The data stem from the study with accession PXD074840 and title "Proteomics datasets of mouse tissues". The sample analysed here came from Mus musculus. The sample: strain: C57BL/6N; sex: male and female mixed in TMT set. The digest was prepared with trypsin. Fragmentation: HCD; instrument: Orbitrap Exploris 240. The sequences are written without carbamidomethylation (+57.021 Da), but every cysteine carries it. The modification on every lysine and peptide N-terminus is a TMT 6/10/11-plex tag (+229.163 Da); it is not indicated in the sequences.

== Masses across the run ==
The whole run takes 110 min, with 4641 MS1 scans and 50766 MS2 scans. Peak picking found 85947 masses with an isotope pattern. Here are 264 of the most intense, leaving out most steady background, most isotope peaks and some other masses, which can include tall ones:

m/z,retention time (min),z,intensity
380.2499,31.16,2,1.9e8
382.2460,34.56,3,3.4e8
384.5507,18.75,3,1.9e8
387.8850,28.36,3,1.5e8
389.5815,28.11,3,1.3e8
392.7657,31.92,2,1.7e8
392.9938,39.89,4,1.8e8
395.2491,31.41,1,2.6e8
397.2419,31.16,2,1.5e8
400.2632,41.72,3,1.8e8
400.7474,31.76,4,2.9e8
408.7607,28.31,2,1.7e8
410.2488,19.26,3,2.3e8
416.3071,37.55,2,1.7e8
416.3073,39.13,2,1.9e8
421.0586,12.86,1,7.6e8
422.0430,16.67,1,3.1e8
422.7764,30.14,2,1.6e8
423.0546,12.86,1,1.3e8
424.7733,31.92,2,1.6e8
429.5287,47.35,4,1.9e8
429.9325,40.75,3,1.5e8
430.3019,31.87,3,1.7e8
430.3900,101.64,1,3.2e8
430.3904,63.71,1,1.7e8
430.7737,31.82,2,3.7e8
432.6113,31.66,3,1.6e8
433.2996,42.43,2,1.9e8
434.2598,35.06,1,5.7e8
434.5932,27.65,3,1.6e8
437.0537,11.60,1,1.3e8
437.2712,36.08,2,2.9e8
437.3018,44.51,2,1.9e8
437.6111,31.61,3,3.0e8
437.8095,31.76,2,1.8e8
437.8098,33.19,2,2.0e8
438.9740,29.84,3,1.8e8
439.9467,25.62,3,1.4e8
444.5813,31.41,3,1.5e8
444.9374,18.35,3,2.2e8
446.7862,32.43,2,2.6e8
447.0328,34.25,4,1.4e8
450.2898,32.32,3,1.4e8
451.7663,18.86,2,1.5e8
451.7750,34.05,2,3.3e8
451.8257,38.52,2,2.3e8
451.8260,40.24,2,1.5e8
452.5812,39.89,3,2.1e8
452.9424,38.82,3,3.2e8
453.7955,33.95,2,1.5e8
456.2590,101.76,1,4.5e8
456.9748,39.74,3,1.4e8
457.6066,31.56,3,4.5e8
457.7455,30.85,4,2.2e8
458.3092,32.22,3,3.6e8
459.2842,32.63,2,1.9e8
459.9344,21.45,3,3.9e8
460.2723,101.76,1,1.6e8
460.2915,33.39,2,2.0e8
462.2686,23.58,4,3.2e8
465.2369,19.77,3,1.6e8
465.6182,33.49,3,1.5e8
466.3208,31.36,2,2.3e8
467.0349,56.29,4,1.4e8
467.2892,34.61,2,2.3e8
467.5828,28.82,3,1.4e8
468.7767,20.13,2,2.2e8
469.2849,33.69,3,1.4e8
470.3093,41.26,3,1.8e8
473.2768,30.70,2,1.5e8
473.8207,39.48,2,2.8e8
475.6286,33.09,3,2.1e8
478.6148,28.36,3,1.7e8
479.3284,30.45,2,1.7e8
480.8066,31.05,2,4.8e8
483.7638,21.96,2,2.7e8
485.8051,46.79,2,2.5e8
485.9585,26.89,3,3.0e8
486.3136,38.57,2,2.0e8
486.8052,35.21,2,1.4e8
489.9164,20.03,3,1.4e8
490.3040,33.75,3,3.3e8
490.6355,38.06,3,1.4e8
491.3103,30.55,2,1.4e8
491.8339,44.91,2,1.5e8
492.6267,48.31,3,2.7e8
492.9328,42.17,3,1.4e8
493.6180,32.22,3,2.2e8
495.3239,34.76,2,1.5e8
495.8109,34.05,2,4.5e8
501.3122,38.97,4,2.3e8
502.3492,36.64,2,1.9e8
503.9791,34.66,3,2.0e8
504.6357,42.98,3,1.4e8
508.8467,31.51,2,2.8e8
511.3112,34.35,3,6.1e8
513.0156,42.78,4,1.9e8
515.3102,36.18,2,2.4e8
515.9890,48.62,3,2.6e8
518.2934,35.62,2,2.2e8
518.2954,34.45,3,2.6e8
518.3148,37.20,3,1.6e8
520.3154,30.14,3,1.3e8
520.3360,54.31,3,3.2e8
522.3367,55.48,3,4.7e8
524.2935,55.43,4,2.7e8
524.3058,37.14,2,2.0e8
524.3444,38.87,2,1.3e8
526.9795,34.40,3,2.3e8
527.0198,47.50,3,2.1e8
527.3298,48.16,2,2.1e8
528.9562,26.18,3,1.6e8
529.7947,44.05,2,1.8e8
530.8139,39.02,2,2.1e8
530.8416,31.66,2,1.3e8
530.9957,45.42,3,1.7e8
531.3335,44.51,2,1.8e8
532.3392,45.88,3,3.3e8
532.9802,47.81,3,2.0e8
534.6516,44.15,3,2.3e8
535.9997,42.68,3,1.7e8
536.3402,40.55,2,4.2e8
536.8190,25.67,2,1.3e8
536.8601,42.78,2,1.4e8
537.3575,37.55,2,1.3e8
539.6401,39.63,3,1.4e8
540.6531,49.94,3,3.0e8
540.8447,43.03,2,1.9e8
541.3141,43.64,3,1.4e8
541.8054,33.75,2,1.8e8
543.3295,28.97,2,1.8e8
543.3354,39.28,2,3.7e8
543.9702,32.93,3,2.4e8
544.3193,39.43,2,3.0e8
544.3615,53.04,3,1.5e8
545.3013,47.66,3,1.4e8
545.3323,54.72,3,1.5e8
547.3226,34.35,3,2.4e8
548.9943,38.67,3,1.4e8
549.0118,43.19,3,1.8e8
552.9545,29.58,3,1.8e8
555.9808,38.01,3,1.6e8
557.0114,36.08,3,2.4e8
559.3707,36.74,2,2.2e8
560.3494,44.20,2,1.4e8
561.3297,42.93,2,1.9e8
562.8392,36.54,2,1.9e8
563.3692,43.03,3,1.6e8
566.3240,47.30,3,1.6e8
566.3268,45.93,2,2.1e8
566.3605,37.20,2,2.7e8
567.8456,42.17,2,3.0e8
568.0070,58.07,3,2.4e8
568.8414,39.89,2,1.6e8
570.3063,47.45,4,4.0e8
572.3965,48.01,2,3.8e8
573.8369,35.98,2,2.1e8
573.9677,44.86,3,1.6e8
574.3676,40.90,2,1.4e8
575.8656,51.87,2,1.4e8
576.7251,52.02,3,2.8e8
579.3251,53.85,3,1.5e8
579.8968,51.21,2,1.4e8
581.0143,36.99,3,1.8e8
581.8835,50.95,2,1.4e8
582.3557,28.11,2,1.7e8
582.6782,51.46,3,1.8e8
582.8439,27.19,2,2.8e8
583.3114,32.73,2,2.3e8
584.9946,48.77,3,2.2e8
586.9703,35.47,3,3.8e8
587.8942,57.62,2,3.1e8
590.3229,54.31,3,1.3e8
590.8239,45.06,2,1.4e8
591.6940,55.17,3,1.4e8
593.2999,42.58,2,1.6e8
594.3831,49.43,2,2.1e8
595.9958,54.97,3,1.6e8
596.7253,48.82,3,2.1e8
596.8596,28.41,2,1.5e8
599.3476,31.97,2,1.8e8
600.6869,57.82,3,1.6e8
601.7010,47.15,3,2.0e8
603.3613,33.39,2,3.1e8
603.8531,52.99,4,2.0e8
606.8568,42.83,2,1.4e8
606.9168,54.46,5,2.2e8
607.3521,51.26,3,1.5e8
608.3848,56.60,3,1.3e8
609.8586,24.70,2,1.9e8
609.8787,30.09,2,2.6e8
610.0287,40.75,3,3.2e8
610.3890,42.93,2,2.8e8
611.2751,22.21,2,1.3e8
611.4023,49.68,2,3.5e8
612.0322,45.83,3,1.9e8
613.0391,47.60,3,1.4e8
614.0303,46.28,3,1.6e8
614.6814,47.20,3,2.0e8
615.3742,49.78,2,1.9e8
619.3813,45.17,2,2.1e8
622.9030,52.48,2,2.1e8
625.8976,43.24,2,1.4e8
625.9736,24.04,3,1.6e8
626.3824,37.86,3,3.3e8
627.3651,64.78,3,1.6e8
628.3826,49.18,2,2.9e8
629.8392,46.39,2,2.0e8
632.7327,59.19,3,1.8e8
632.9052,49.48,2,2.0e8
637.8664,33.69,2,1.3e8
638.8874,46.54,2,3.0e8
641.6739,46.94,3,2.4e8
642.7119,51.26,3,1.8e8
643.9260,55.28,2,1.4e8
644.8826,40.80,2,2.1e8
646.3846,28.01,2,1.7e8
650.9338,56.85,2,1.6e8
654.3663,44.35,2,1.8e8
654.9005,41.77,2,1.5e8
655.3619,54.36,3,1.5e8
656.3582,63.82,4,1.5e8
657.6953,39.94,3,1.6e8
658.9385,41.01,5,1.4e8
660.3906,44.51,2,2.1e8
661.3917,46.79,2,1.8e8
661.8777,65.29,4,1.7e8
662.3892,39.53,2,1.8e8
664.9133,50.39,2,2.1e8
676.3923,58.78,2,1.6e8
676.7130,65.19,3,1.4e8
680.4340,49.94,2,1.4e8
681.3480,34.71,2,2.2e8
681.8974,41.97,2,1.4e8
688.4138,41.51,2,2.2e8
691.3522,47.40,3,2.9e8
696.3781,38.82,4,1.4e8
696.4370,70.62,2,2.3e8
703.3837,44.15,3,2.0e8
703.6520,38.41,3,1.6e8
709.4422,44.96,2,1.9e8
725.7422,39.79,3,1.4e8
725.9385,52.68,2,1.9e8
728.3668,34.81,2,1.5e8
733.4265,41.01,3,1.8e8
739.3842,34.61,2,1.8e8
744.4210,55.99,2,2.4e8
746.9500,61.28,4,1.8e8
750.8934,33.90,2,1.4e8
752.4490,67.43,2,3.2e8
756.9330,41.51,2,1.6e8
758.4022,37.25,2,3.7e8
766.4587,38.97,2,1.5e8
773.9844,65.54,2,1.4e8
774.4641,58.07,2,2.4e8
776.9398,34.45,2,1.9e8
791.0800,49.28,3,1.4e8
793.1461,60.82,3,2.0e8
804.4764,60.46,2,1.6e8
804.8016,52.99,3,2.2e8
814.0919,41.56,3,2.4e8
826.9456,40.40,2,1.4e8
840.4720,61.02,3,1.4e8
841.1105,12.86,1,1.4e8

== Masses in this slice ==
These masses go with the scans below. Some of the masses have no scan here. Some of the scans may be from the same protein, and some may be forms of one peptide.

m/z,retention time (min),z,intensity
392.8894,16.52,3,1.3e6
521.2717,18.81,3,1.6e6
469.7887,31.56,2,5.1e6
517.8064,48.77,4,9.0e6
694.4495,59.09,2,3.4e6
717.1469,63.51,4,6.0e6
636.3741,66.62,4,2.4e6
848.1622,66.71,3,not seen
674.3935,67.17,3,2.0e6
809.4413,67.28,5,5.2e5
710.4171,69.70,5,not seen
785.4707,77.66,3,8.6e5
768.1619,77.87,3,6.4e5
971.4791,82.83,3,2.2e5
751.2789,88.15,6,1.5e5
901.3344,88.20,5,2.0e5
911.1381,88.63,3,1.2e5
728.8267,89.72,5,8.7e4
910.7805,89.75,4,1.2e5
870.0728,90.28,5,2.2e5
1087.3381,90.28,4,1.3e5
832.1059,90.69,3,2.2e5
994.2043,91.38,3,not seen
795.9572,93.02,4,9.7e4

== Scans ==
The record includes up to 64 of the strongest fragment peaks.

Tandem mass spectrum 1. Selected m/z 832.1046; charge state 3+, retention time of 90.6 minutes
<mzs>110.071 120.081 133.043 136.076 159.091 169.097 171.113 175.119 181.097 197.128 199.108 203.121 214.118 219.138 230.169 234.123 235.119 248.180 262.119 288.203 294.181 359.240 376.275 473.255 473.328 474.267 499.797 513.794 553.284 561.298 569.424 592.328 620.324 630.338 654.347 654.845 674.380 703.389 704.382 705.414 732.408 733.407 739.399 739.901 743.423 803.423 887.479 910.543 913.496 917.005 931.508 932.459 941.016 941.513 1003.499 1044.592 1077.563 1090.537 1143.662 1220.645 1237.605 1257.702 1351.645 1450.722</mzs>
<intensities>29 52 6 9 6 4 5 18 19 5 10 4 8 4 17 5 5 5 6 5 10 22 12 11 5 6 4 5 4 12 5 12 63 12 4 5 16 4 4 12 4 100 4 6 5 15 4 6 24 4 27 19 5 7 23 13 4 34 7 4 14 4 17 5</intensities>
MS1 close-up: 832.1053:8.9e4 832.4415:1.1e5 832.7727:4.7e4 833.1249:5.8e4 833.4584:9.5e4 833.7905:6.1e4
Peak annotations: 120.081 [immonium F], 171.113 [int(PT-28)], 175.119 [y1], 181.097 [int(PT-18)], 199.108 [int(PT)], 214.118 [int(VN)], 230.169 [tag ion], 234.123 [int(NF-28)], 262.119 [int(NF)], 288.203 [y2], 359.240 [y3], 473.255 [b2], 474.267 [y4], 561.298 [y5], 592.328 [a3], 620.324 [b3], 674.380 [y6], 705.414 [a4], 733.407 [b4], 803.423 [y7], 913.496 [b6-18], 931.508 [b6], 932.459 [y8], 1003.499 [y9], 1044.592 [b7], 1090.537 [y10], 1143.662 [b8], 1237.605 [y11], 1257.702 [b9], 1351.645 [y12], 1450.722 [y13]
Likeliest peptide: ENFIPTIVNFSAEEISDAIR
Confidence: high
Not ruled out: none
Protein: Cytoplasmic dynein 1 heavy chain 1 (Dync1h1, Q9JHU4)

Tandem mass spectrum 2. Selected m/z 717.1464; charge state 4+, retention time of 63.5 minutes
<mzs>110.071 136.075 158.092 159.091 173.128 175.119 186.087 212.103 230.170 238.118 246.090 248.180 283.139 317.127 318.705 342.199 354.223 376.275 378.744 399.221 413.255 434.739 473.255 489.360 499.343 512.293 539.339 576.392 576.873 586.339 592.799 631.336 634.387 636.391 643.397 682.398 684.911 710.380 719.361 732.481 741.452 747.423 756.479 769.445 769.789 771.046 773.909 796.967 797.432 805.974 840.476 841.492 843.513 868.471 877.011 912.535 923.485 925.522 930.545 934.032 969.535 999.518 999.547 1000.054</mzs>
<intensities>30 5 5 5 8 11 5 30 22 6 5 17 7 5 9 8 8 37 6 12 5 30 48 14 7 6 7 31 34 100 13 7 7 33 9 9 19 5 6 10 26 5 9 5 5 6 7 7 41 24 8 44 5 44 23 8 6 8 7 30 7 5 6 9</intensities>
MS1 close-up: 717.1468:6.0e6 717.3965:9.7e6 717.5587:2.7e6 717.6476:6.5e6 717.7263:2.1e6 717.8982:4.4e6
Peak annotations: 110.071 [immonium H], 158.092 [y1-17], 175.119 [y1], 186.087 [int(NA)], 212.103 [int(PN)], 230.170 [tag ion], 246.090 [int(MN)], 283.139 [int(PNA)], 317.127 [int(NAM)], 473.255 [b2], 512.293 [y4], 576.873 [y8(2+)], 586.339 [b3], 634.387 [y9(2+)], 682.398 [y6], 684.911 [y10(2+)], 741.452 [y11(2+)], 796.967 [y12-18(2+)], 797.432 [b5], 805.974 [y12(2+)], 840.476 [a6], 841.492 [y13(2+)], 868.471 [b6], 877.011 [y14(2+)], 925.522 [y15-17(2+)], 934.032 [y15(2+)], 999.518 [b7], 999.547 [y16(2+)], 1000.054 [y16(2+) 13C]
Likeliest peptide: QDLPNAMNAAEITDKLGLHSLR
Confidence: high
Not ruled out: none
Protein: ADP-ribosylation factor 1 (Arf1, P84078) (or a close relative)
Probable co-eluting peptide: TVVNISSLCALQPYK (3+, m/z 717.75): 376.275 [y1], 539.339 [y2], 636.391 [y3], 643.397 [b4], 756.479 [b5], 843.513 [b6], 930.545 [b7]

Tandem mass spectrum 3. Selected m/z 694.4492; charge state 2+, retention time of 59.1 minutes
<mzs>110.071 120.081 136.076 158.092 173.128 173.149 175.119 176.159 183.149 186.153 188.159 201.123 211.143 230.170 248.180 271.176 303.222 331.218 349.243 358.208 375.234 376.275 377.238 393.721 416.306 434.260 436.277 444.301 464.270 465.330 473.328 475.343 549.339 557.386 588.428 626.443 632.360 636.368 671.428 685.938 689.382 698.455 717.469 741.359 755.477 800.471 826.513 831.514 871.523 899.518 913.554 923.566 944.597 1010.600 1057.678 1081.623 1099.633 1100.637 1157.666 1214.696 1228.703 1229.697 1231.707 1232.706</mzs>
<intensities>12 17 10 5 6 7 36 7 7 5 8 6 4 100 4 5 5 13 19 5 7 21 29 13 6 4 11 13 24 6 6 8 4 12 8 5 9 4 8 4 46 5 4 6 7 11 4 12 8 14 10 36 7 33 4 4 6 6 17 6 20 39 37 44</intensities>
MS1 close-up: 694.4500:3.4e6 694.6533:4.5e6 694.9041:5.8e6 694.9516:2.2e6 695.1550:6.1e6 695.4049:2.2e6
Peak annotations: 230.170 [tag ion], 303.222 [a1], 331.218 [b1], 376.275 [y1], 416.306 [a2], 444.301 [b2], 475.343 [y2], 557.386 [b3], 588.428 [y3], 671.428 [b4], 685.938 [precursor-17(2+)], 717.469 [y4], 800.471 [b5], 831.514 [y5], 913.554 [b6], 944.597 [y6], 1057.678 [y7]
Likeliest peptide: TLINELVK
Confidence: high
Not ruled out: none
Protein: Cytoplasmic dynein 1 heavy chain 1 (Dync1h1, Q9JHU4)
Probable co-eluting peptide: FSPAGPILSIR (2+, m/z 693.92): 175.119 [y1], 375.234 [y3], 464.270 [b2], 632.360 [b4], 689.382 [b5], 698.455 [y6], 755.477 [y7], 826.513 [y8], 899.518 [b7], 923.566 [y9], 1010.600 [y10], 1099.633 [b9]

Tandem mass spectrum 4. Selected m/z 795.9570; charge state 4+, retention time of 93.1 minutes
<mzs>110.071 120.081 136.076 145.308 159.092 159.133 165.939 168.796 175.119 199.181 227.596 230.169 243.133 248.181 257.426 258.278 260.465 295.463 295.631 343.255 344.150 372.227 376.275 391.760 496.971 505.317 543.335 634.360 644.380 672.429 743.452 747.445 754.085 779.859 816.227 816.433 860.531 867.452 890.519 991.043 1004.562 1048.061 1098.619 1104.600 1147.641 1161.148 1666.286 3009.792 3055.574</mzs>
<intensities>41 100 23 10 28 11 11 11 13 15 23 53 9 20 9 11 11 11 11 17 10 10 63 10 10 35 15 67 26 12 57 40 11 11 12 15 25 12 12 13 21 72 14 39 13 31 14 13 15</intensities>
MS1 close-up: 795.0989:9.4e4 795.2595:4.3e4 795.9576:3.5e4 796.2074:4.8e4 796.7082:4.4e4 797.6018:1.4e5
Peak annotations: 120.081 [immonium F], 230.169 [tag ion], 243.133 [int(IE)], 343.255 [b1], 376.275 [y1], 505.317 [y2], 543.335 [b3], 634.360 [y3], 644.380 [b4], 743.452 [b5], 747.445 [y4], 860.531 [y5], 890.519 [b6], 1004.562 [b7], 1048.061 [b14(2+)], 1104.600 [b15(2+)], 1161.148 [b16(2+)]
Likeliest peptide: LAETVFNFQEKVDDLLIIEEK
Confidence: high
Not ruled out: none
Protein: Cytoplasmic dynein 1 heavy chain 1 (Dync1h1, Q9JHU4)

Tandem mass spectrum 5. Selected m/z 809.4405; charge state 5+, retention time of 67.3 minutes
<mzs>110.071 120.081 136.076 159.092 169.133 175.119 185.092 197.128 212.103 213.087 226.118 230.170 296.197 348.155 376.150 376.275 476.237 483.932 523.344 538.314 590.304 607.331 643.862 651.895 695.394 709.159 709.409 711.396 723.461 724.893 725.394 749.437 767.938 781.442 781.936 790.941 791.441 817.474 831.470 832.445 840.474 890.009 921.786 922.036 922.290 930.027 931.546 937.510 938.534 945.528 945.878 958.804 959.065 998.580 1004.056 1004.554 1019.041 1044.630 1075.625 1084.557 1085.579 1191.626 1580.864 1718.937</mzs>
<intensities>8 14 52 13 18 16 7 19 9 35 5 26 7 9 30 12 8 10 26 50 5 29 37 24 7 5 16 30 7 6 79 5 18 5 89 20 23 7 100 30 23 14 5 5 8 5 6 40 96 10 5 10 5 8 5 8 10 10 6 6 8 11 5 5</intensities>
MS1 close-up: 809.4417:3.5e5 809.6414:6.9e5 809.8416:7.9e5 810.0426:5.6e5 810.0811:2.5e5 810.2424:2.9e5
Peak annotations: 110.071 [immonium H], 136.076 [immonium Y], 169.133 [int(VP-28)], 175.119 [y1], 185.092 [int(PD-28)], 197.128 [int(VP)], 212.103 [int(PN)], 213.087 [int(PD)], 226.118 [int(PQ)], 230.170 [tag ion], 296.197 [int(PVV)], 376.150 [int(PDY)], 476.237 [b2], 538.314 [b5(2+)], 590.304 [y5-17], 607.331 [y5], 643.862 [b7(2+)], 651.895 [y9(2+)], 709.409 [y10(2+)], 725.394 [b8(2+)], 749.437 [int(YDKL)], 781.936 [b9(2+)], 790.941 [y11(2+)], 791.441 [y11(2+) 13C], 831.470 [b10(2+)], 832.445 [y7], 840.474 [y12(2+)], 890.009 [y13(2+)], 930.027 [y14-17(2+)], 931.546 [int(PVVYDK)], 937.510 [b12(2+)], 938.534 [y14(2+)], 945.528 [y8], 1004.056 [y15(2+)], 1004.554 [y15(2+) 13C], 1019.041 [b13(2+)], 1075.625 [b5], 1084.557 [b14(2+)], 1085.579 [y16(2+)], 1191.626 [y18(2+)], 1580.864 [y11], 1718.937 [b23(2+)]
Likeliest peptide: MDLEKPNYIVPDYMPVVYDKLPQPPTHR
Confidence: high
Not ruled out: none
Protein: Cytoplasmic dynein 1 heavy chain 1 (Dync1h1, Q9JHU4)

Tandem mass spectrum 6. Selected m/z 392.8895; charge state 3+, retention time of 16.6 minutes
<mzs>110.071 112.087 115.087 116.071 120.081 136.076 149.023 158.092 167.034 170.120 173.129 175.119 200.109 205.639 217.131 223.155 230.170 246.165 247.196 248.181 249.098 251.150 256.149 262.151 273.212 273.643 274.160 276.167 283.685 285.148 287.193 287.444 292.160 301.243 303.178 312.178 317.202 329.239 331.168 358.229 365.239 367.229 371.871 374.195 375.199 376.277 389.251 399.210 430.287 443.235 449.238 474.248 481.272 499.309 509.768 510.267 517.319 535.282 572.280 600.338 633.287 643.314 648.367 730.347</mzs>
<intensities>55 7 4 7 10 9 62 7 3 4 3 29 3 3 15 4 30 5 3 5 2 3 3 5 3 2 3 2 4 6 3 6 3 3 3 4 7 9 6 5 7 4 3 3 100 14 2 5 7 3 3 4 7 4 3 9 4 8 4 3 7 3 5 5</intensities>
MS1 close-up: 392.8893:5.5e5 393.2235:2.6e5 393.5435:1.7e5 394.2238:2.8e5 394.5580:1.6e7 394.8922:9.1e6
Peak annotations: 112.087 [immonium R-17], 158.092 [y1-17], 175.119 [y1], 230.170 [tag ion], 317.202 [b1], 374.195 [y6(2+)], 430.287 [b2], 443.235 [y3-17], 499.309 [b3-18], 517.319 [b3], 572.280 [y4-17], 643.314 [y5-17], 730.347 [y6-17]
Likeliest peptide: SLSAERER
Confidence: low
Not ruled out: none
Protein: Cytoplasmic dynein 1 heavy chain 1 (Dync1h1, Q9JHU4), if the peptide is right

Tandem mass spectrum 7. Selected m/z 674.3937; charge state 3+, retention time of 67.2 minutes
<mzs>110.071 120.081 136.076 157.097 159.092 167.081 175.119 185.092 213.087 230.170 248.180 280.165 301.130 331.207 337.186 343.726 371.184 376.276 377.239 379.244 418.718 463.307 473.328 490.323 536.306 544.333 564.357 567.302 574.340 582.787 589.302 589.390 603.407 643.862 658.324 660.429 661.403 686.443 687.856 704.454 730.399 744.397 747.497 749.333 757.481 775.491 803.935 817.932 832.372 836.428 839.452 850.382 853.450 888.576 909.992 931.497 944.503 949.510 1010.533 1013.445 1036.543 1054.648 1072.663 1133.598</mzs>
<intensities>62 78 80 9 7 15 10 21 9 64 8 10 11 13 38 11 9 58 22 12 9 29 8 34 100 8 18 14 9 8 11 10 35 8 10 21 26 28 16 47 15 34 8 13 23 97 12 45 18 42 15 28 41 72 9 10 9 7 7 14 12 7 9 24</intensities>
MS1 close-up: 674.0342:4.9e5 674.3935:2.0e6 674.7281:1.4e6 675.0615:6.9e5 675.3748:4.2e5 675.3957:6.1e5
Peak annotations: 110.071 [immonium H], 120.081 [immonium F], 136.076 [immonium Y], 157.097 [int(PS-28)], 167.081 [int(PS-18)], 185.092 [int(PS)], 230.170 [tag ion], 301.130 [int(YH)], 337.186 [y3(2+)], 376.276 [y1], 377.239 [b1], 418.718 [y4(2+)], 490.323 [b2], 536.306 [y2], 567.302 [y7(2+)], 603.407 [b3], 686.443 [b4-18], 704.454 [b4], 747.497 [a5], 757.481 [b5-18], 775.491 [b5], 836.428 [y4], 888.576 [b6], 949.510 [y5], 1036.543 [y6], 1054.648 [b8-18], 1072.663 [b8], 1133.598 [y7]
Likeliest peptide: FIITALPSIYHCK
Confidence: high
Not ruled out: none
Protein: Thioredoxin-related transmembrane protein 1 (Tmx1, Q8VBT0)

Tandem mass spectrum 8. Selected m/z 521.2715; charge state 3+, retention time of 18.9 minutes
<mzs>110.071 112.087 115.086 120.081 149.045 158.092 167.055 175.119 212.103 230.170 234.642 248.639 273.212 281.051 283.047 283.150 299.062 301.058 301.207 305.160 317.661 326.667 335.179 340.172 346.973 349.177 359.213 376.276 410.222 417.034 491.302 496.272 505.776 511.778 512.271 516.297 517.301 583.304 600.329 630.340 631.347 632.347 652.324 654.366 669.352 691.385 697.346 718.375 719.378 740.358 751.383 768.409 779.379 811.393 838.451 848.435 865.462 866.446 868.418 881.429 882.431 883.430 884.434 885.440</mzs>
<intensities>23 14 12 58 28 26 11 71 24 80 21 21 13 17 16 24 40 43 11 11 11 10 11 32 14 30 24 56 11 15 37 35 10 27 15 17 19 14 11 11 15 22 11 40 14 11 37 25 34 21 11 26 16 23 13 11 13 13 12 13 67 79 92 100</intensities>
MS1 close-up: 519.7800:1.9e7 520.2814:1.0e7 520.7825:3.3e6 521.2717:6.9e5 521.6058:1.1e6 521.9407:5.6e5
Peak annotations: 110.071 [immonium H], 230.170 [tag ion], 248.639 [b2(2+)], 283.150 [b3-18(2+)], 340.172 [b4-18(2+)], 349.177 [b4(2+)], 359.213 [b1], 376.276 [y1], 491.302 [y2], 496.272 [b2], 583.304 [b3], 654.366 [y3], 669.352 [a4], 697.346 [b4], 751.383 [y4-17], 768.409 [y4], 848.435 [y5-17], 865.462 [y5]
Likeliest peptide: EHSNPNYDK
Confidence: high
Not ruled out: none
Protein: Cytoplasmic dynein 1 heavy chain 1 (Dync1h1, Q9JHU4)

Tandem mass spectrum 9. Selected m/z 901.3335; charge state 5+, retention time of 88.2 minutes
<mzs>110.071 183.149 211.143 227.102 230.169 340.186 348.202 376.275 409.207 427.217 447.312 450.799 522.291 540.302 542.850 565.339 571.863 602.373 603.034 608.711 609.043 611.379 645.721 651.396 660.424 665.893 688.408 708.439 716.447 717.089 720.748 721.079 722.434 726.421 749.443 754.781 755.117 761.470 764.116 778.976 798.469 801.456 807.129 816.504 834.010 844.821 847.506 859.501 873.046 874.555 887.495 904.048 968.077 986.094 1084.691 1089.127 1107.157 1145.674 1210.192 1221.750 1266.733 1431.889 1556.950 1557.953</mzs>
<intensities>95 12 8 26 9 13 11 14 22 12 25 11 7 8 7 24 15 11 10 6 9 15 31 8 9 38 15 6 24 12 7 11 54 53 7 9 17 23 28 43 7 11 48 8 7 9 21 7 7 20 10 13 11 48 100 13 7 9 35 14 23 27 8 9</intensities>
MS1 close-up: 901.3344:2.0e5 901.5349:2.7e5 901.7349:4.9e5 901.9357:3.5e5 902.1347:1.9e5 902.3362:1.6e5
Peak annotations: 110.071 [immonium H], 183.149 [int(IP-28)], 211.143 [int(IP)], 227.102 [int(PE)], 230.169 [tag ion], 340.186 [int(EIP)], 348.202 [int(PIH)], 376.275 [y1], 427.217 [int(PEIS)], 447.312 [y2], 450.799 [b4(2+)], 540.302 [int(PEISL)], 542.850 [y8(2+)], 565.339 [b11(3+)], 571.863 [b6(2+)], 602.373 [y9-18(2+)], 603.034 [b12(3+)], 611.379 [y9(2+)], 645.721 [b13(3+)], 660.424 [y4], 665.893 [b8(2+)], 688.408 [b14(3+)], 716.447 [y11(2+)], 722.434 [b9(2+)], 726.421 [b15(3+)], 761.470 [y5], 764.116 [b16(3+)], 778.976 [b10(2+)], 807.129 [b17(3+)], 816.504 [y13(2+)], 844.821 [b18(3+)], 847.506 [b11(2+)], 873.046 [y14(2+)], 874.555 [y6], 904.048 [b12(2+)], 968.077 [b13(2+)], 986.094 [y16(2+)], 1084.691 [y8], 1089.127 [b15(2+)], 1107.157 [y18(2+)], 1145.674 [b16(2+)], 1210.192 [b17(2+)], 1221.750 [y9], 1266.733 [b18(2+)], 1431.889 [y11], 1556.950 [b10], 1557.953 [b10 13C]
Likeliest peptide: KIAELEMGLLHLQQNIEIPEISLPIHPIITNVAK
Confidence: high
Not ruled out: none
Protein: Cytoplasmic dynein 1 heavy chain 1 (Dync1h1, Q9JHU4)

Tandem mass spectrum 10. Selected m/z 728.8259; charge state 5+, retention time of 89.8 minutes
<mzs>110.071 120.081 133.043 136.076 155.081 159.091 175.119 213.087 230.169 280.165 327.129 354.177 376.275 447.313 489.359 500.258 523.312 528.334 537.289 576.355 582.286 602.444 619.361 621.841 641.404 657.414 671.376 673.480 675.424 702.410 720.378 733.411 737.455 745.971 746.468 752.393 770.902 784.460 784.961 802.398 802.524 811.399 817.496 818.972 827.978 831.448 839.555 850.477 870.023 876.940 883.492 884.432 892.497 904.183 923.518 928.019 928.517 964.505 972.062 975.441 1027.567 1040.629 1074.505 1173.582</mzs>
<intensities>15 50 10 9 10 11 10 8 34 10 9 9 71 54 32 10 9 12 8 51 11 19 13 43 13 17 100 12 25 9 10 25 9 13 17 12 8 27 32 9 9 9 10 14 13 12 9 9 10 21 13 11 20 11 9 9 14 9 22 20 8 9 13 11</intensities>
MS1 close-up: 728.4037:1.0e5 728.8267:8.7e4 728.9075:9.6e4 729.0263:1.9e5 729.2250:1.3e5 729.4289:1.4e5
Peak annotations: 136.076 [immonium Y], 230.169 [tag ion], 280.165 [y3-17(2+)], 376.275 [y1], 447.313 [y2], 523.312 [y8(2+)], 576.355 [y3], 621.841 [b6(2+)], 657.414 [y4-18], 671.376 [b7(2+)], 675.424 [y4], 737.455 [y10(2+)], 746.468 [y5], 784.460 [b9(2+)], 784.961 [b9(2+) 13C], 817.496 [y6], 818.972 [b10-18(2+)], 827.978 [b10(2+)], 883.492 [b11-18(2+)], 892.497 [b11(2+)], 904.183 [b18(3+)], 928.019 [b12(2+)], 928.517 [b12(2+) 13C], 1027.567 [b14(2+)]
Likeliest peptide: YKEEYAVLISEAQAIKADLAAVEAK
Confidence: high
Not ruled out: none
Protein: Cytoplasmic dynein 1 heavy chain 1 (Dync1h1, Q9JHU4)
Probable co-eluting peptide: NAIDDGCVVPGAGAVEVALAEALIK (4+, m/z 728.41): 489.359 [y2], 528.334 [b3], 602.444 [y3], 673.480 [y4], 802.524 [y5], 975.441 [b7], 1074.505 [b8], 1173.582 [b9]

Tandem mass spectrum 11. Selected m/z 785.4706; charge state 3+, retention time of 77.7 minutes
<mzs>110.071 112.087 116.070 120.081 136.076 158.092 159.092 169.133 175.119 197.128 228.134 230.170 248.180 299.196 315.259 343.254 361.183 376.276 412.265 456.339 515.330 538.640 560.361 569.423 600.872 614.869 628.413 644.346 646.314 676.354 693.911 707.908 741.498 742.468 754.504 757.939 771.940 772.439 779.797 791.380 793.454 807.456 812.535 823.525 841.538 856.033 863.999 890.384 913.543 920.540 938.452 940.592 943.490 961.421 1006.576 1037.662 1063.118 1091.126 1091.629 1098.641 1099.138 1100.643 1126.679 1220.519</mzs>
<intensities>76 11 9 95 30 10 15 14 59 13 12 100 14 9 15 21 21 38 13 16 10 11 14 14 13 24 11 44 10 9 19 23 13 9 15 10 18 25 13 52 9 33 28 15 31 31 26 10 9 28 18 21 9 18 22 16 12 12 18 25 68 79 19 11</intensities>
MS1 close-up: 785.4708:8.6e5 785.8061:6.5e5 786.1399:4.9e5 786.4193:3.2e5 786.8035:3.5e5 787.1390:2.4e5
Peak annotations: 112.087 [immonium R-17], 158.092 [y1-17], 159.092 [immonium W], 175.119 [y1], 230.170 [tag ion], 315.259 [a1], 343.254 [b1], 515.330 [y4], 614.869 [b7(2+)], 628.413 [y5], 644.346 [b4], 707.908 [b8(2+)], 741.498 [y6], 742.468 [y10(2+)], 771.940 [b9(2+)], 772.439 [b9(2+) 13C], 779.797 [precursor-17(3+)], 807.456 [b10(2+)], 812.535 [y7], 856.033 [y12(2+)], 863.999 [b11(2+)], 913.543 [y13(2+)], 920.540 [b12(2+)], 940.592 [y8], 1006.576 [y15(2+)], 1126.679 [y9]
Likeliest peptide: LGEDLNKWQALLVQIR
Confidence: high
Not ruled out: none
Protein: Cytoplasmic dynein 1 heavy chain 1 (Dync1h1, Q9JHU4)

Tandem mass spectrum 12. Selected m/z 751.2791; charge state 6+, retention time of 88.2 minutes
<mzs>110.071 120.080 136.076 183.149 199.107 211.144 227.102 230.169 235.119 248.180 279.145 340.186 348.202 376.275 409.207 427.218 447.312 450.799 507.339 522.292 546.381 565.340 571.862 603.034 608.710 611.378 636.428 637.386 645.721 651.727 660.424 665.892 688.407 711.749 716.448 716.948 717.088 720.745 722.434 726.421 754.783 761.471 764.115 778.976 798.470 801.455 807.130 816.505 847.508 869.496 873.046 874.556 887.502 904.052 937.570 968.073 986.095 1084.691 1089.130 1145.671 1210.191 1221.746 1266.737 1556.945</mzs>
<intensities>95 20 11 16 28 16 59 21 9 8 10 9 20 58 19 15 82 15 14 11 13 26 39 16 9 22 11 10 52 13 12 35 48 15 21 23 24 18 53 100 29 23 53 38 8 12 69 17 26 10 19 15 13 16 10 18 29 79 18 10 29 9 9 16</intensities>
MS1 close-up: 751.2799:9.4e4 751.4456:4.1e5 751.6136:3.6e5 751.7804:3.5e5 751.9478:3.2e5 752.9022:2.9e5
Same neutral mass as scan 9, in a different charge state and at about the same time. Recurring here: scan 9's y6, y8, y9, y9(2+), y11(2+), y13(2+), y14(2+) and y16(2+).
Peak annotations: 110.071 [immonium H], 183.149 [int(IP-28)], 199.107 [int(PE-28)], 211.144 [int(IP)], 227.102 [int(PE)], 230.169 [tag ion], 235.119 [int(HP)], 340.186 [int(EIP)], 348.202 [int(PIH)], 376.275 [y1], 427.218 [int(PEIS)], 447.312 [y2], 450.799 [b4(2+)], 507.339 [b5(2+)], 546.381 [y3], 565.340 [b11(3+)], 571.862 [b6(2+)], 603.034 [b12(3+)], 611.378 [y9(2+)], 637.386 [b7(2+)], 645.721 [b13(3+)], 660.424 [y4], 665.892 [b8(2+)], 688.407 [b14(3+)], 716.448 [y11(2+)], 716.948 [y11(2+) 13C], 722.434 [b9(2+)], 726.421 [b15(3+)], 761.471 [y5], 764.115 [b16(3+)], 778.976 [b10(2+)], 807.130 [b17(3+)], 816.505 [y13(2+)], 847.508 [b11(2+)], 873.046 [y14(2+)], 874.556 [y6], 904.052 [b12(2+)], 937.570 [y15(2+)], 968.073 [b13(2+)], 986.095 [y16(2+)], 1084.691 [y8], 1089.130 [b15(2+)], 1145.671 [b16(2+)], 1210.191 [b17(2+)], 1221.746 [y9], 1266.737 [b18(2+)], 1556.945 [b10]
Likeliest peptide: KIAELEMGLLHLQQNIEIPEISLPIHPIITNVAK
Confidence: high
Not ruled out: none
Protein: Cytoplasmic dynein 1 heavy chain 1 (Dync1h1, Q9JHU4)

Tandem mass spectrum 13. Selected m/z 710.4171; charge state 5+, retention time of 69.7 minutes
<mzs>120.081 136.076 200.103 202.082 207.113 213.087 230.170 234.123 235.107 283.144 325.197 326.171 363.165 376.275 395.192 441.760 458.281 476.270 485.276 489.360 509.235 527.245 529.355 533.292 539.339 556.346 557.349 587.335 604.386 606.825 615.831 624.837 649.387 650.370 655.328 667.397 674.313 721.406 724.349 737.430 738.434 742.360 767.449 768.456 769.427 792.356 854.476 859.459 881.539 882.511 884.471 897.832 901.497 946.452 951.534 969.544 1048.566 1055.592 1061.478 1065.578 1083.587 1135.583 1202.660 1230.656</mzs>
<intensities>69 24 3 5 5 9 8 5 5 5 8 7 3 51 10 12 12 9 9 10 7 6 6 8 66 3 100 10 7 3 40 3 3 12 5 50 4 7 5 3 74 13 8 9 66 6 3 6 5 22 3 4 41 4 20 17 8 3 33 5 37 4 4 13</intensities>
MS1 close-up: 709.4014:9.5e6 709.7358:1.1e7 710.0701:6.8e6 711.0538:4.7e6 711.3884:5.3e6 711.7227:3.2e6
Peak annotations: no ion series assigned
Likeliest peptide: not identified
Seems to contain ions of: DLVPDLSNFYAQYK (3+, m/z 711.05): 376.275 [y1], 458.281 [b2], 539.339 [y2], 557.349 [b3], 667.397 [y3], 738.434 [y4], 769.427 [b5], 882.511 [b6], 901.497 [y5], 969.544 [b7], 1048.566 [y6], 1083.587 [b8], 1230.656 [b9]

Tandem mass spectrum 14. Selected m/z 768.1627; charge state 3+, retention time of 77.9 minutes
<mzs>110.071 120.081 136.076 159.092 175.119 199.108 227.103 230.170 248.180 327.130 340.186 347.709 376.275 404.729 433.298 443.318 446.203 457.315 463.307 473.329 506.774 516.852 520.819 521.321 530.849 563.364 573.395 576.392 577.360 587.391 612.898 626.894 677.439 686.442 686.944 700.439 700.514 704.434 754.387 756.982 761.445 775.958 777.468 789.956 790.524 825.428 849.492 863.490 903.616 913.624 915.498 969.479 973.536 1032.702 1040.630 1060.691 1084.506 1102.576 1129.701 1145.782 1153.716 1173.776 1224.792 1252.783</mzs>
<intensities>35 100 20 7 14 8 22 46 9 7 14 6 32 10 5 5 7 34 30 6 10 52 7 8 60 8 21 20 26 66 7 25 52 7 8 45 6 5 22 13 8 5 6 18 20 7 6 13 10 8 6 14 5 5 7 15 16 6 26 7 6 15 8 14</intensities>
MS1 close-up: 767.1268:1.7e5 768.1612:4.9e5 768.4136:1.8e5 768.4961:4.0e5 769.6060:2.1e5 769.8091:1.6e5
Peak annotations: 120.081 [immonium F], 199.108 [int(PE-28)], 227.103 [int(PE)], 230.170 [tag ion], 340.186 [int(LPE)], 376.275 [y1], 457.315 [b4(2+)], 463.307 [y2], 530.849 [b5(2+)], 576.392 [y3], 587.391 [b6(2+)], 612.898 [y9-18(2+)], 677.439 [y4], 700.439 [b8(2+)], 700.514 [b2], 756.982 [b9(2+)], 790.524 [y5], 903.616 [y6], 913.624 [b4], 1032.702 [a5], 1060.691 [b5], 1129.701 [y8], 1145.782 [a6], 1173.776 [b6]
Likeliest peptide: LKVNFLPEIITLSK
Confidence: high
Not ruled out: none
Protein: Cytoplasmic dynein 1 heavy chain 1 (Dync1h1, Q9JHU4)

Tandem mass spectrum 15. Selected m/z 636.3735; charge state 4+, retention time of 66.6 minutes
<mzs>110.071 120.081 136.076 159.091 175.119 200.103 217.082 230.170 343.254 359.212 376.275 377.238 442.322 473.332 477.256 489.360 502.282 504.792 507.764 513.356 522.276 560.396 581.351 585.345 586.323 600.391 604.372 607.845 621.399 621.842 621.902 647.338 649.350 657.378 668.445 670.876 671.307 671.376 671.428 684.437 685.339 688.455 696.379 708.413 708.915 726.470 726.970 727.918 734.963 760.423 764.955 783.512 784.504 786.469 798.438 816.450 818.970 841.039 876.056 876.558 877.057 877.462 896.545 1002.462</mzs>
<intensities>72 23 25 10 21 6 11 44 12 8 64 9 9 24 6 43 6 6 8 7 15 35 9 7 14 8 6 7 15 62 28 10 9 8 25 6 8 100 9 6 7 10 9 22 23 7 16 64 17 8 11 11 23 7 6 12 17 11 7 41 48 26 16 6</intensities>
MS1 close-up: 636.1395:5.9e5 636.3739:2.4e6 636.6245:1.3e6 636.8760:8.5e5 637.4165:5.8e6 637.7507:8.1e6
Compared with scan 10, the neutral mass is about 1097.63 Da lighter. Shared peaks include that scan's b6(2+), b7(2+) and y1.
Peak annotations: 136.076 [immonium Y], 230.170 [tag ion], 376.275 [y1], 489.360 [y2], 504.792 [b4(2+)], 560.396 [y3], 586.323 [b5(2+)], 621.842 [b6(2+)], 671.376 [b7(2+)], 671.428 [y4-17], 688.455 [y4], 727.918 [b8(2+)], 818.970 [b10-18(2+)]
Likeliest peptide: YKEEYAVLISEAQAIK
Confidence: high
Not ruled out: none
Protein: Cytoplasmic dynein 1 heavy chain 1 (Dync1h1, Q9JHU4)

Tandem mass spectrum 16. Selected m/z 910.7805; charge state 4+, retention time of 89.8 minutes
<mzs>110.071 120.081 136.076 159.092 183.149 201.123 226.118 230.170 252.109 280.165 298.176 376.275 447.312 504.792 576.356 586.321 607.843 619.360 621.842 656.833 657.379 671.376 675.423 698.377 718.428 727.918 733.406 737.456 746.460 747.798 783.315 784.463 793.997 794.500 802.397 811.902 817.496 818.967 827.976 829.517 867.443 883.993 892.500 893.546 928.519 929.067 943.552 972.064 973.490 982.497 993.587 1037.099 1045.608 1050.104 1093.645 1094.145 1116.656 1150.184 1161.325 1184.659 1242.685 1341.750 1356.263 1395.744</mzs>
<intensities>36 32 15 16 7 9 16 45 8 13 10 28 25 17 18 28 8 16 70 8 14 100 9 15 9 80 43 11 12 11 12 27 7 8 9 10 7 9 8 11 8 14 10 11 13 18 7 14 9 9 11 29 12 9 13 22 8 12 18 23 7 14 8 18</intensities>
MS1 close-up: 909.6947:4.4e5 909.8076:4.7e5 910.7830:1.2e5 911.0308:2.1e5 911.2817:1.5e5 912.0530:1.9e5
Same neutral mass as scan 10, in a different charge state and at about the same time. The peaks in common include that scan's b11(2+), y1, y2, y3, y4, y5, y6 and y10(2+).
Peak annotations: 136.076 [immonium Y], 201.123 [int(IS)], 230.170 [tag ion], 280.165 [y3-17(2+)], 376.275 [y1], 447.312 [y2], 504.792 [b4(2+)], 576.356 [y3], 586.321 [b5(2+)], 621.842 [b6(2+)], 671.376 [b7(2+)], 675.423 [y4], 727.918 [b8(2+)], 737.456 [y10(2+)], 746.460 [y5], 784.463 [b9(2+)], 793.997 [y11(2+)], 794.500 [y11(2+) 13C], 817.496 [y6], 818.967 [b10-18(2+)], 827.976 [b10(2+)], 829.517 [y12(2+)], 892.500 [b11(2+)], 893.546 [y13(2+)], 929.067 [y14(2+)], 993.587 [y15(2+)], 1037.099 [y16(2+)], 1045.608 [y8], 1093.645 [y17(2+)], 1094.145 [y17(2+) 13C], 1150.184 [y18(2+)], 1242.685 [b6], 1341.750 [b7]
Likeliest peptide: YKEEYAVLISEAQAIKADLAAVEAK
Confidence: high
Not ruled out: none
Protein: Cytoplasmic dynein 1 heavy chain 1 (Dync1h1, Q9JHU4)

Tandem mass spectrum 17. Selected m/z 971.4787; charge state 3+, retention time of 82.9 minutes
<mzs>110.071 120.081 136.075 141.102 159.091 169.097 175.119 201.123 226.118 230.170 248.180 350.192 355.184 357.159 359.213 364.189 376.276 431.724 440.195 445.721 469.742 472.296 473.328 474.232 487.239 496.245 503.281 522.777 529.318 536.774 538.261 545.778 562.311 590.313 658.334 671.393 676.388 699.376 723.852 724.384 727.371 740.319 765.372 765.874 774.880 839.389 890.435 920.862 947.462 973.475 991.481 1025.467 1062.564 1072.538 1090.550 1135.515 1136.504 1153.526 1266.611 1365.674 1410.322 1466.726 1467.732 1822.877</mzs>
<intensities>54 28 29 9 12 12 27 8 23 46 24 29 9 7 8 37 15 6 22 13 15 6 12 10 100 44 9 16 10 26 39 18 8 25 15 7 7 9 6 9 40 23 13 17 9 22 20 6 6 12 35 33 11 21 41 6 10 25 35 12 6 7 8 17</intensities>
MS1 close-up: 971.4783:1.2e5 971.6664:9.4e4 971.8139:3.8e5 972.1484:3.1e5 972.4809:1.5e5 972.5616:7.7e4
Peak annotations: 110.071 [immonium H], 120.081 [immonium F], 136.075 [immonium Y], 141.102 [int(PA-28)], 159.091 [immonium W], 169.097 [int(PA)], 175.119 [y1], 201.123 [int(TV)], 226.118 [int(PAG)], 230.170 [tag ion], 355.184 [b4-18(2+)], 357.159 [int(PAGM)], 364.189 [b4(2+)], 445.721 [b5(2+)], 487.239 [b6-18(2+)], 496.245 [b6(2+)], 503.281 [b2], 536.774 [b7-18(2+)], 538.261 [y4], 545.778 [b7(2+)], 590.313 [b3], 658.334 [b10(2+)], 699.376 [a4], 723.852 [b11(2+)], 727.371 [b4], 740.319 [y6], 765.372 [b12-18(2+)], 765.874 [b12-18(2+) 13C], 839.389 [y7], 890.435 [b5], 973.475 [b6-18], 991.481 [b6], 1025.467 [y8], 1072.538 [b7-18], 1090.550 [b7], 1135.515 [y9-18], 1136.504 [y9-17], 1153.526 [y9], 1266.611 [y10], 1365.674 [y11], 1466.726 [y12], 1467.732 [y12 13C], 1822.877 [y16]
Likeliest peptide: SWSHYTVPAGMTVIQWVSDFSER
Confidence: high
Not ruled out: none
Protein: Cytoplasmic dynein 1 heavy chain 1 (Dync1h1, Q9JHU4)

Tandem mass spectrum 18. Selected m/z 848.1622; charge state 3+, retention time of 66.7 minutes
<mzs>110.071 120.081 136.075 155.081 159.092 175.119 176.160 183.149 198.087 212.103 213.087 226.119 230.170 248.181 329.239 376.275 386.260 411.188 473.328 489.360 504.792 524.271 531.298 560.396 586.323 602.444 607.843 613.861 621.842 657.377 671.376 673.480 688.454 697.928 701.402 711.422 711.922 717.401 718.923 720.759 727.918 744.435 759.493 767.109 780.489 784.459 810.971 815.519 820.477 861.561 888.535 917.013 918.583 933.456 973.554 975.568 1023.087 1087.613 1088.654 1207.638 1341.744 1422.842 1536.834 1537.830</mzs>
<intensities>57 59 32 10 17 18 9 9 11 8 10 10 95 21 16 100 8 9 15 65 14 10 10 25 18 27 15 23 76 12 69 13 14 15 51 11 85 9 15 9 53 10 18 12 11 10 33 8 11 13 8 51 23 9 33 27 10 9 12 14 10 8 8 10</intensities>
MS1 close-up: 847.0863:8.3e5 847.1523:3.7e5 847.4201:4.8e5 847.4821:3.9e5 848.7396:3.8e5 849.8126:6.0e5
The same neutral mass as scan 15, at another charge and at about the same time. Shared peaks include that scan's b5(2+), b6(2+), b7(2+), b8(2+), y1, y2, y3 and y4.
Peak annotations: 136.075 [immonium Y], 230.170 [tag ion], 376.275 [y1], 489.360 [y2], 504.792 [b4(2+)], 560.396 [y3], 586.323 [b5(2+)], 621.842 [b6(2+)], 671.376 [b7(2+)], 688.454 [y4], 727.918 [b8(2+)], 759.493 [y5], 784.459 [b9(2+)], 888.535 [y6], 975.568 [y7], 1088.654 [y8], 1341.744 [b7]
Likeliest peptide: YKEEYAVLISEAQAIK
Confidence: high
Not ruled out: none
Protein: Cytoplasmic dynein 1 heavy chain 1 (Dync1h1, Q9JHU4)

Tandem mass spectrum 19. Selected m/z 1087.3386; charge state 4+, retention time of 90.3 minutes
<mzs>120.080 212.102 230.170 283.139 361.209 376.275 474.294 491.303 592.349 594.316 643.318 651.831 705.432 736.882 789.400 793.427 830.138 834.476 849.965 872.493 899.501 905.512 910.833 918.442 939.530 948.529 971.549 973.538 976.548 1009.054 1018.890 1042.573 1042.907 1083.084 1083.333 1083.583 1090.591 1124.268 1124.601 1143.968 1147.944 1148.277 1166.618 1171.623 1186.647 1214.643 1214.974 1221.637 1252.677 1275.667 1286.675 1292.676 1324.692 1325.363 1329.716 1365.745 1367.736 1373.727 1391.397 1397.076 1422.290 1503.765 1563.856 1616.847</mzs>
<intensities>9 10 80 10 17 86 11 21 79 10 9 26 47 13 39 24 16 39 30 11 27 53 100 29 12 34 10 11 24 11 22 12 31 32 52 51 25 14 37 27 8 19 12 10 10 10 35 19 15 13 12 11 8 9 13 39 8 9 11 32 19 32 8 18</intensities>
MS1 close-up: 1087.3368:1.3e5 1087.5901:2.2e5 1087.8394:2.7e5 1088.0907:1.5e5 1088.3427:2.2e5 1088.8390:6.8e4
Peak annotations: 120.080 [immonium F], 212.102 [int(PN)], 230.170 [tag ion], 283.139 [int(PNA)], 361.209 [b1], 376.275 [y1], 474.294 [b2], 491.303 [y2], 592.349 [y3], 594.316 [b8(2+)], 643.318 [b9-17(2+)], 651.831 [b9(2+)], 705.432 [y4], 736.882 [b11(2+)], 789.400 [b5], 793.427 [b12(2+)], 834.476 [y5], 849.965 [b13(2+)], 872.493 [b19(3+)], 899.501 [b14(2+)], 905.512 [y6], 910.833 [b20(3+)], 918.442 [b6], 948.529 [b21(3+)], 976.548 [y7], 1018.890 [b23(3+)], 1042.573 [b24(3+)], 1042.907 [b24(3+) 13C], 1083.084 [precursor-17(4+)], 1083.333 [precursor-17(4+) 13C], 1083.583 [precursor-17(4+) 13C2], 1090.591 [y8], 1124.268 [b26(3+)], 1124.601 [b26(3+) 13C], 1147.944 [b27(3+)], 1148.277 [b27(3+) 13C], 1171.623 [b28(3+)], 1186.647 [y28(3+)], 1214.643 [b29(3+)], 1214.974 [b29(3+) 13C], 1221.637 [y9], 1292.676 [y10], 1365.745 [b20(2+)], 1422.290 [b21(2+)], 1503.765 [y12], 1616.847 [y13]
Likeliest peptide: MLAEDELRDAVLLVFANKQDLPNAMNAAEITDK
Confidence: high
Not ruled out: none
Protein: ADP-ribosylation factor 1 (Arf1, P84078) (or a close relative)

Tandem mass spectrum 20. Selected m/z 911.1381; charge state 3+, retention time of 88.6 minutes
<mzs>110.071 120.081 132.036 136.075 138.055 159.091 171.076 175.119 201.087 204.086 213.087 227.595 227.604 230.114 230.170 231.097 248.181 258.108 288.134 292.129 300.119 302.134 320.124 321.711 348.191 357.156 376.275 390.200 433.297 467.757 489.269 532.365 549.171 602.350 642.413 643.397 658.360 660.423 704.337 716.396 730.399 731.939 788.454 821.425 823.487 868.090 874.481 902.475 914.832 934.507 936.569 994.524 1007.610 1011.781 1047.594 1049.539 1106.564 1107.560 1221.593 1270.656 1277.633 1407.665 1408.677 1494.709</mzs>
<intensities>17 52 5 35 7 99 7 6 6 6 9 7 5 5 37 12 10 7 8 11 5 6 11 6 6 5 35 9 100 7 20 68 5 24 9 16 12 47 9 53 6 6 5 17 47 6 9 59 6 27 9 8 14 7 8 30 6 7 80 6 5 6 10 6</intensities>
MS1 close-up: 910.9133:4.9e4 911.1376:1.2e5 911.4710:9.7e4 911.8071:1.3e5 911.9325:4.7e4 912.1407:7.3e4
Peak annotations: 120.081 [immonium F], 136.075 [immonium Y], 159.091 [immonium W], 201.087 [int(EA)], 213.087 [int(TE-18)], 230.170 [tag ion], 231.097 [int(TE)], 292.129 [int(YQ)], 302.134 [int(TEA)], 320.124 [int(FGD)], 348.191 [int(ALY)], 376.275 [y1], 390.200 [b1], 433.297 [y2], 489.269 [b2], 532.365 [y3], 602.350 [b3], 642.413 [y4-18], 643.397 [y4-17], 660.423 [y4], 716.396 [b4], 823.487 [y5], 874.481 [a5], 902.475 [b5], 936.569 [y6], 1007.610 [y7], 1049.539 [b6], 1106.564 [b7], 1107.560 [b7 13C], 1221.593 [b8], 1407.665 [b9], 1408.677 [b9 13C], 1494.709 [b10]
Likeliest peptide: CVLNWFGDWSTEALYQVGK
Confidence: high
Not ruled out: none
Protein: Cytoplasmic dynein 1 heavy chain 1 (Dync1h1, Q9JHU4)

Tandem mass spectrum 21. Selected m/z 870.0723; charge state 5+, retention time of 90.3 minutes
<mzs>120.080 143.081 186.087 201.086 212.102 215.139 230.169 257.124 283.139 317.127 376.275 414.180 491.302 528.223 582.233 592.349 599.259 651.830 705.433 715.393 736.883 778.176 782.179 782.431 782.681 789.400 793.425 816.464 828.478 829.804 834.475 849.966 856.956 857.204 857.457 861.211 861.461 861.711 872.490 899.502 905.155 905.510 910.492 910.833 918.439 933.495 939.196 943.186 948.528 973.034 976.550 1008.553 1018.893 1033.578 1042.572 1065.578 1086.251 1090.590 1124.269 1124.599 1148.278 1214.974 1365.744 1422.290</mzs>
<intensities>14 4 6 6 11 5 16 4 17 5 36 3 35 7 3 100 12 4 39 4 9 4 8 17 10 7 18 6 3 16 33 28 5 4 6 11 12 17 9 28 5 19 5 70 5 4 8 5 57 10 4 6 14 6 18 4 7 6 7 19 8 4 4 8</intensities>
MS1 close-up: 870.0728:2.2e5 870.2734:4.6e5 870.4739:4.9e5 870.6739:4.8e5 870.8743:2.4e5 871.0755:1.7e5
The same neutral mass as scan 19, in a different charge state and at about the same time. Shared peaks include scan 19's y1, y2, y3, y4, y5, y6, y7 and y8.
Peak annotations: 120.080 [immonium F], 143.081 [int(AA)], 186.087 [int(AN)], 201.086 [int(AE)], 212.102 [int(PN)], 215.139 [int(IT)], 230.169 [tag ion], 257.124 [int(NAA)], 283.139 [int(PNA)], 317.127 [int(NAM)], 376.275 [y1], 414.180 [int(PNAM)], 491.302 [y2], 528.223 [int(PNAMN)], 592.349 [y3], 599.259 [int(PNAMNA)], 651.830 [b9(2+)], 705.433 [y4], 715.393 [int(NKQD)], 736.883 [b11(2+)], 789.400 [b5], 793.425 [b12(2+)], 816.464 [y5-18], 829.804 [b18(3+)], 834.475 [y5], 849.966 [b13(2+)], 872.490 [b19(3+)], 899.502 [b14(2+)], 905.510 [y6], 910.833 [b20(3+)], 918.439 [b6], 948.528 [b21(3+)], 973.034 [b15(2+)], 976.550 [y7], 1008.553 [b16(2+)], 1018.893 [b23(3+)], 1042.572 [b24(3+)], 1065.578 [b17(2+)], 1086.251 [b25(3+)], 1090.590 [y8], 1124.269 [b26(3+)], 1124.599 [b26(3+) 13C], 1365.744 [b20(2+)], 1422.290 [b21(2+)]
Likeliest peptide: MLAEDELRDAVLLVFANKQDLPNAMNAAEITDK
Confidence: high
Not ruled out: none
Protein: ADP-ribosylation factor 1 (Arf1, P84078) (or a close relative)

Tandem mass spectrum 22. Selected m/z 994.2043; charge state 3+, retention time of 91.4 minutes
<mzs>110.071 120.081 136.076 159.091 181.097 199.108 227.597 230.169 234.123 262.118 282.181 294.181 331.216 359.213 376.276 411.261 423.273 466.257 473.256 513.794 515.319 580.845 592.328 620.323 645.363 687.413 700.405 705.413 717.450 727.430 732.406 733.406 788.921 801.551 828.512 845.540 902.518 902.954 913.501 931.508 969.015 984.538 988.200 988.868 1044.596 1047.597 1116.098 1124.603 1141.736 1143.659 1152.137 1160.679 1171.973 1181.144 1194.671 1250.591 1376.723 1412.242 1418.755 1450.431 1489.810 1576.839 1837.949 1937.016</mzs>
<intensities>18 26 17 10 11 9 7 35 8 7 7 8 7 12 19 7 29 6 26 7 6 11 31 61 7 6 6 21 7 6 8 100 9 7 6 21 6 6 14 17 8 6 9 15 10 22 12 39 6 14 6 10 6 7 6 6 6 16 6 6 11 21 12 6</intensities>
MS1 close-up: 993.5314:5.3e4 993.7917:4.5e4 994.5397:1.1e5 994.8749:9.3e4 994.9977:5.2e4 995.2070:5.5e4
Against scan 1, the neutral mass is about 486.30 Da heavier. The peaks in common include that scan's b2, b3, b4, b6, b7 and b8. Shifted by that mass: scan 1's y3 to 845.540 (y5 here), y5 to 1047.597 (y7 here), y6 to 1160.679 (y8 here), y9 to 1489.810 (y11 here), y10 to 1576.839 (y12 here).
Peak annotations: 120.081 [immonium F], 181.097 [int(PT-18)], 199.108 [int(PT)], 230.169 [tag ion], 234.123 [int(NF-28)], 262.118 [int(NF)], 331.216 [y3(2+)], 359.213 [b1], 376.276 [y1], 411.261 [int(PTIV)], 423.273 [y5(2+)], 473.256 [b2], 580.845 [y8(2+)], 592.328 [a3], 620.323 [b3], 645.363 [y9(2+)], 705.413 [a4], 733.406 [b4], 788.921 [y12(2+)], 828.512 [y5-17], 845.540 [y5], 913.501 [b6-18], 931.508 [b6], 969.015 [y15(2+)], 988.200 [precursor-18(3+)], 1044.596 [b7], 1047.597 [y7], 1116.098 [y18-17(2+)], 1124.603 [y18(2+)], 1143.659 [b8], 1160.679 [y8], 1181.144 [y19(2+)], 1489.810 [y11], 1576.839 [y12], 1837.949 [y14], 1937.016 [y15]
Likeliest peptide: ENFIPTIVNFSAEEISDAIREK
Confidence: high
Not ruled out: none
Protein: Cytoplasmic dynein 1 heavy chain 1 (Dync1h1, Q9JHU4)

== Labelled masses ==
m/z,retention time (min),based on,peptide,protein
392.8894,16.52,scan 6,SLSAERER (uncertain),"Dync1h1, if the peptide is right"
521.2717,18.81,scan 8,EHSNPNYDK,Dync1h1
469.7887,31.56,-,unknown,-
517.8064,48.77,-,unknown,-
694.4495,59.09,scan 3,TLINELVK,Dync1h1
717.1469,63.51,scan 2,QDLPNAMNAAEITDKLGLHSLR,Arf1 (or a close relative)
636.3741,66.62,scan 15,YKEEYAVLISEAQAIK,Dync1h1
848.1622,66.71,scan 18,YKEEYAVLISEAQAIK,Dync1h1
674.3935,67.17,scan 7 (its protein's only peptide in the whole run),FIITALPSIYHCK,Tmx1 (rests on one peptide)
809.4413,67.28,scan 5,MDLEKPNYIVPDYMPVVYDKLPQPPTHR,Dync1h1
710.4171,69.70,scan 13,unknown,-
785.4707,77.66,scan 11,LGEDLNKWQALLVQIR,Dync1h1
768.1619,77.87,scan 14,LKVNFLPEIITLSK,Dync1h1
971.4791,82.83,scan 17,SWSHYTVPAGMTVIQWVSDFSER,Dync1h1
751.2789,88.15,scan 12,KIAELEMGLLHLQQNIEIPEISLPIHPIITNVAK,Dync1h1
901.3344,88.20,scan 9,KIAELEMGLLHLQQNIEIPEISLPIHPIITNVAK,Dync1h1
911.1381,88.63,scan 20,CVLNWFGDWSTEALYQVGK,Dync1h1
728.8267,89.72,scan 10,YKEEYAVLISEAQAIKADLAAVEAK,Dync1h1
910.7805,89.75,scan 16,YKEEYAVLISEAQAIKADLAAVEAK,Dync1h1
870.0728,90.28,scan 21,MLAEDELRDAVLLVFANKQDLPNAMNAAEITDK,Arf1 (or a close relative)
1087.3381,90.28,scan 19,MLAEDELRDAVLLVFANKQDLPNAMNAAEITDK,Arf1 (or a close relative)
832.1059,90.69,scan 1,ENFIPTIVNFSAEEISDAIR,Dync1h1
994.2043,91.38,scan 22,ENFIPTIVNFSAEEISDAIREK,Dync1h1
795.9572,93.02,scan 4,LAETVFNFQEKVDDLLIIEEK,Dync1h1

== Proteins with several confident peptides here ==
- Scans 1, 3, 4, 5, 8, 9, 10, 11, 12, 14, 15, 16, 17, 18, 20 and 22: 13 peptides of Cytoplasmic dynein 1 heavy chain 1 (Dync1h1, Q9JHU4). These scans cover residues 183-216, 733-746, 834-854, 1070-1085, 1982-1990, 3087-3105, 3111-3138, 3343-3364, 3445-3469, 4448-4455 and 4461-4483 of its 4644 residues. Scan 6 may belong here too.
- Scans 2, 19 and 21: 2 peptides of ADP-ribosylation factor 1 (Arf1, P84078). These scans cover residues 110-149 of its 181 residues. Each could also come from a close relative.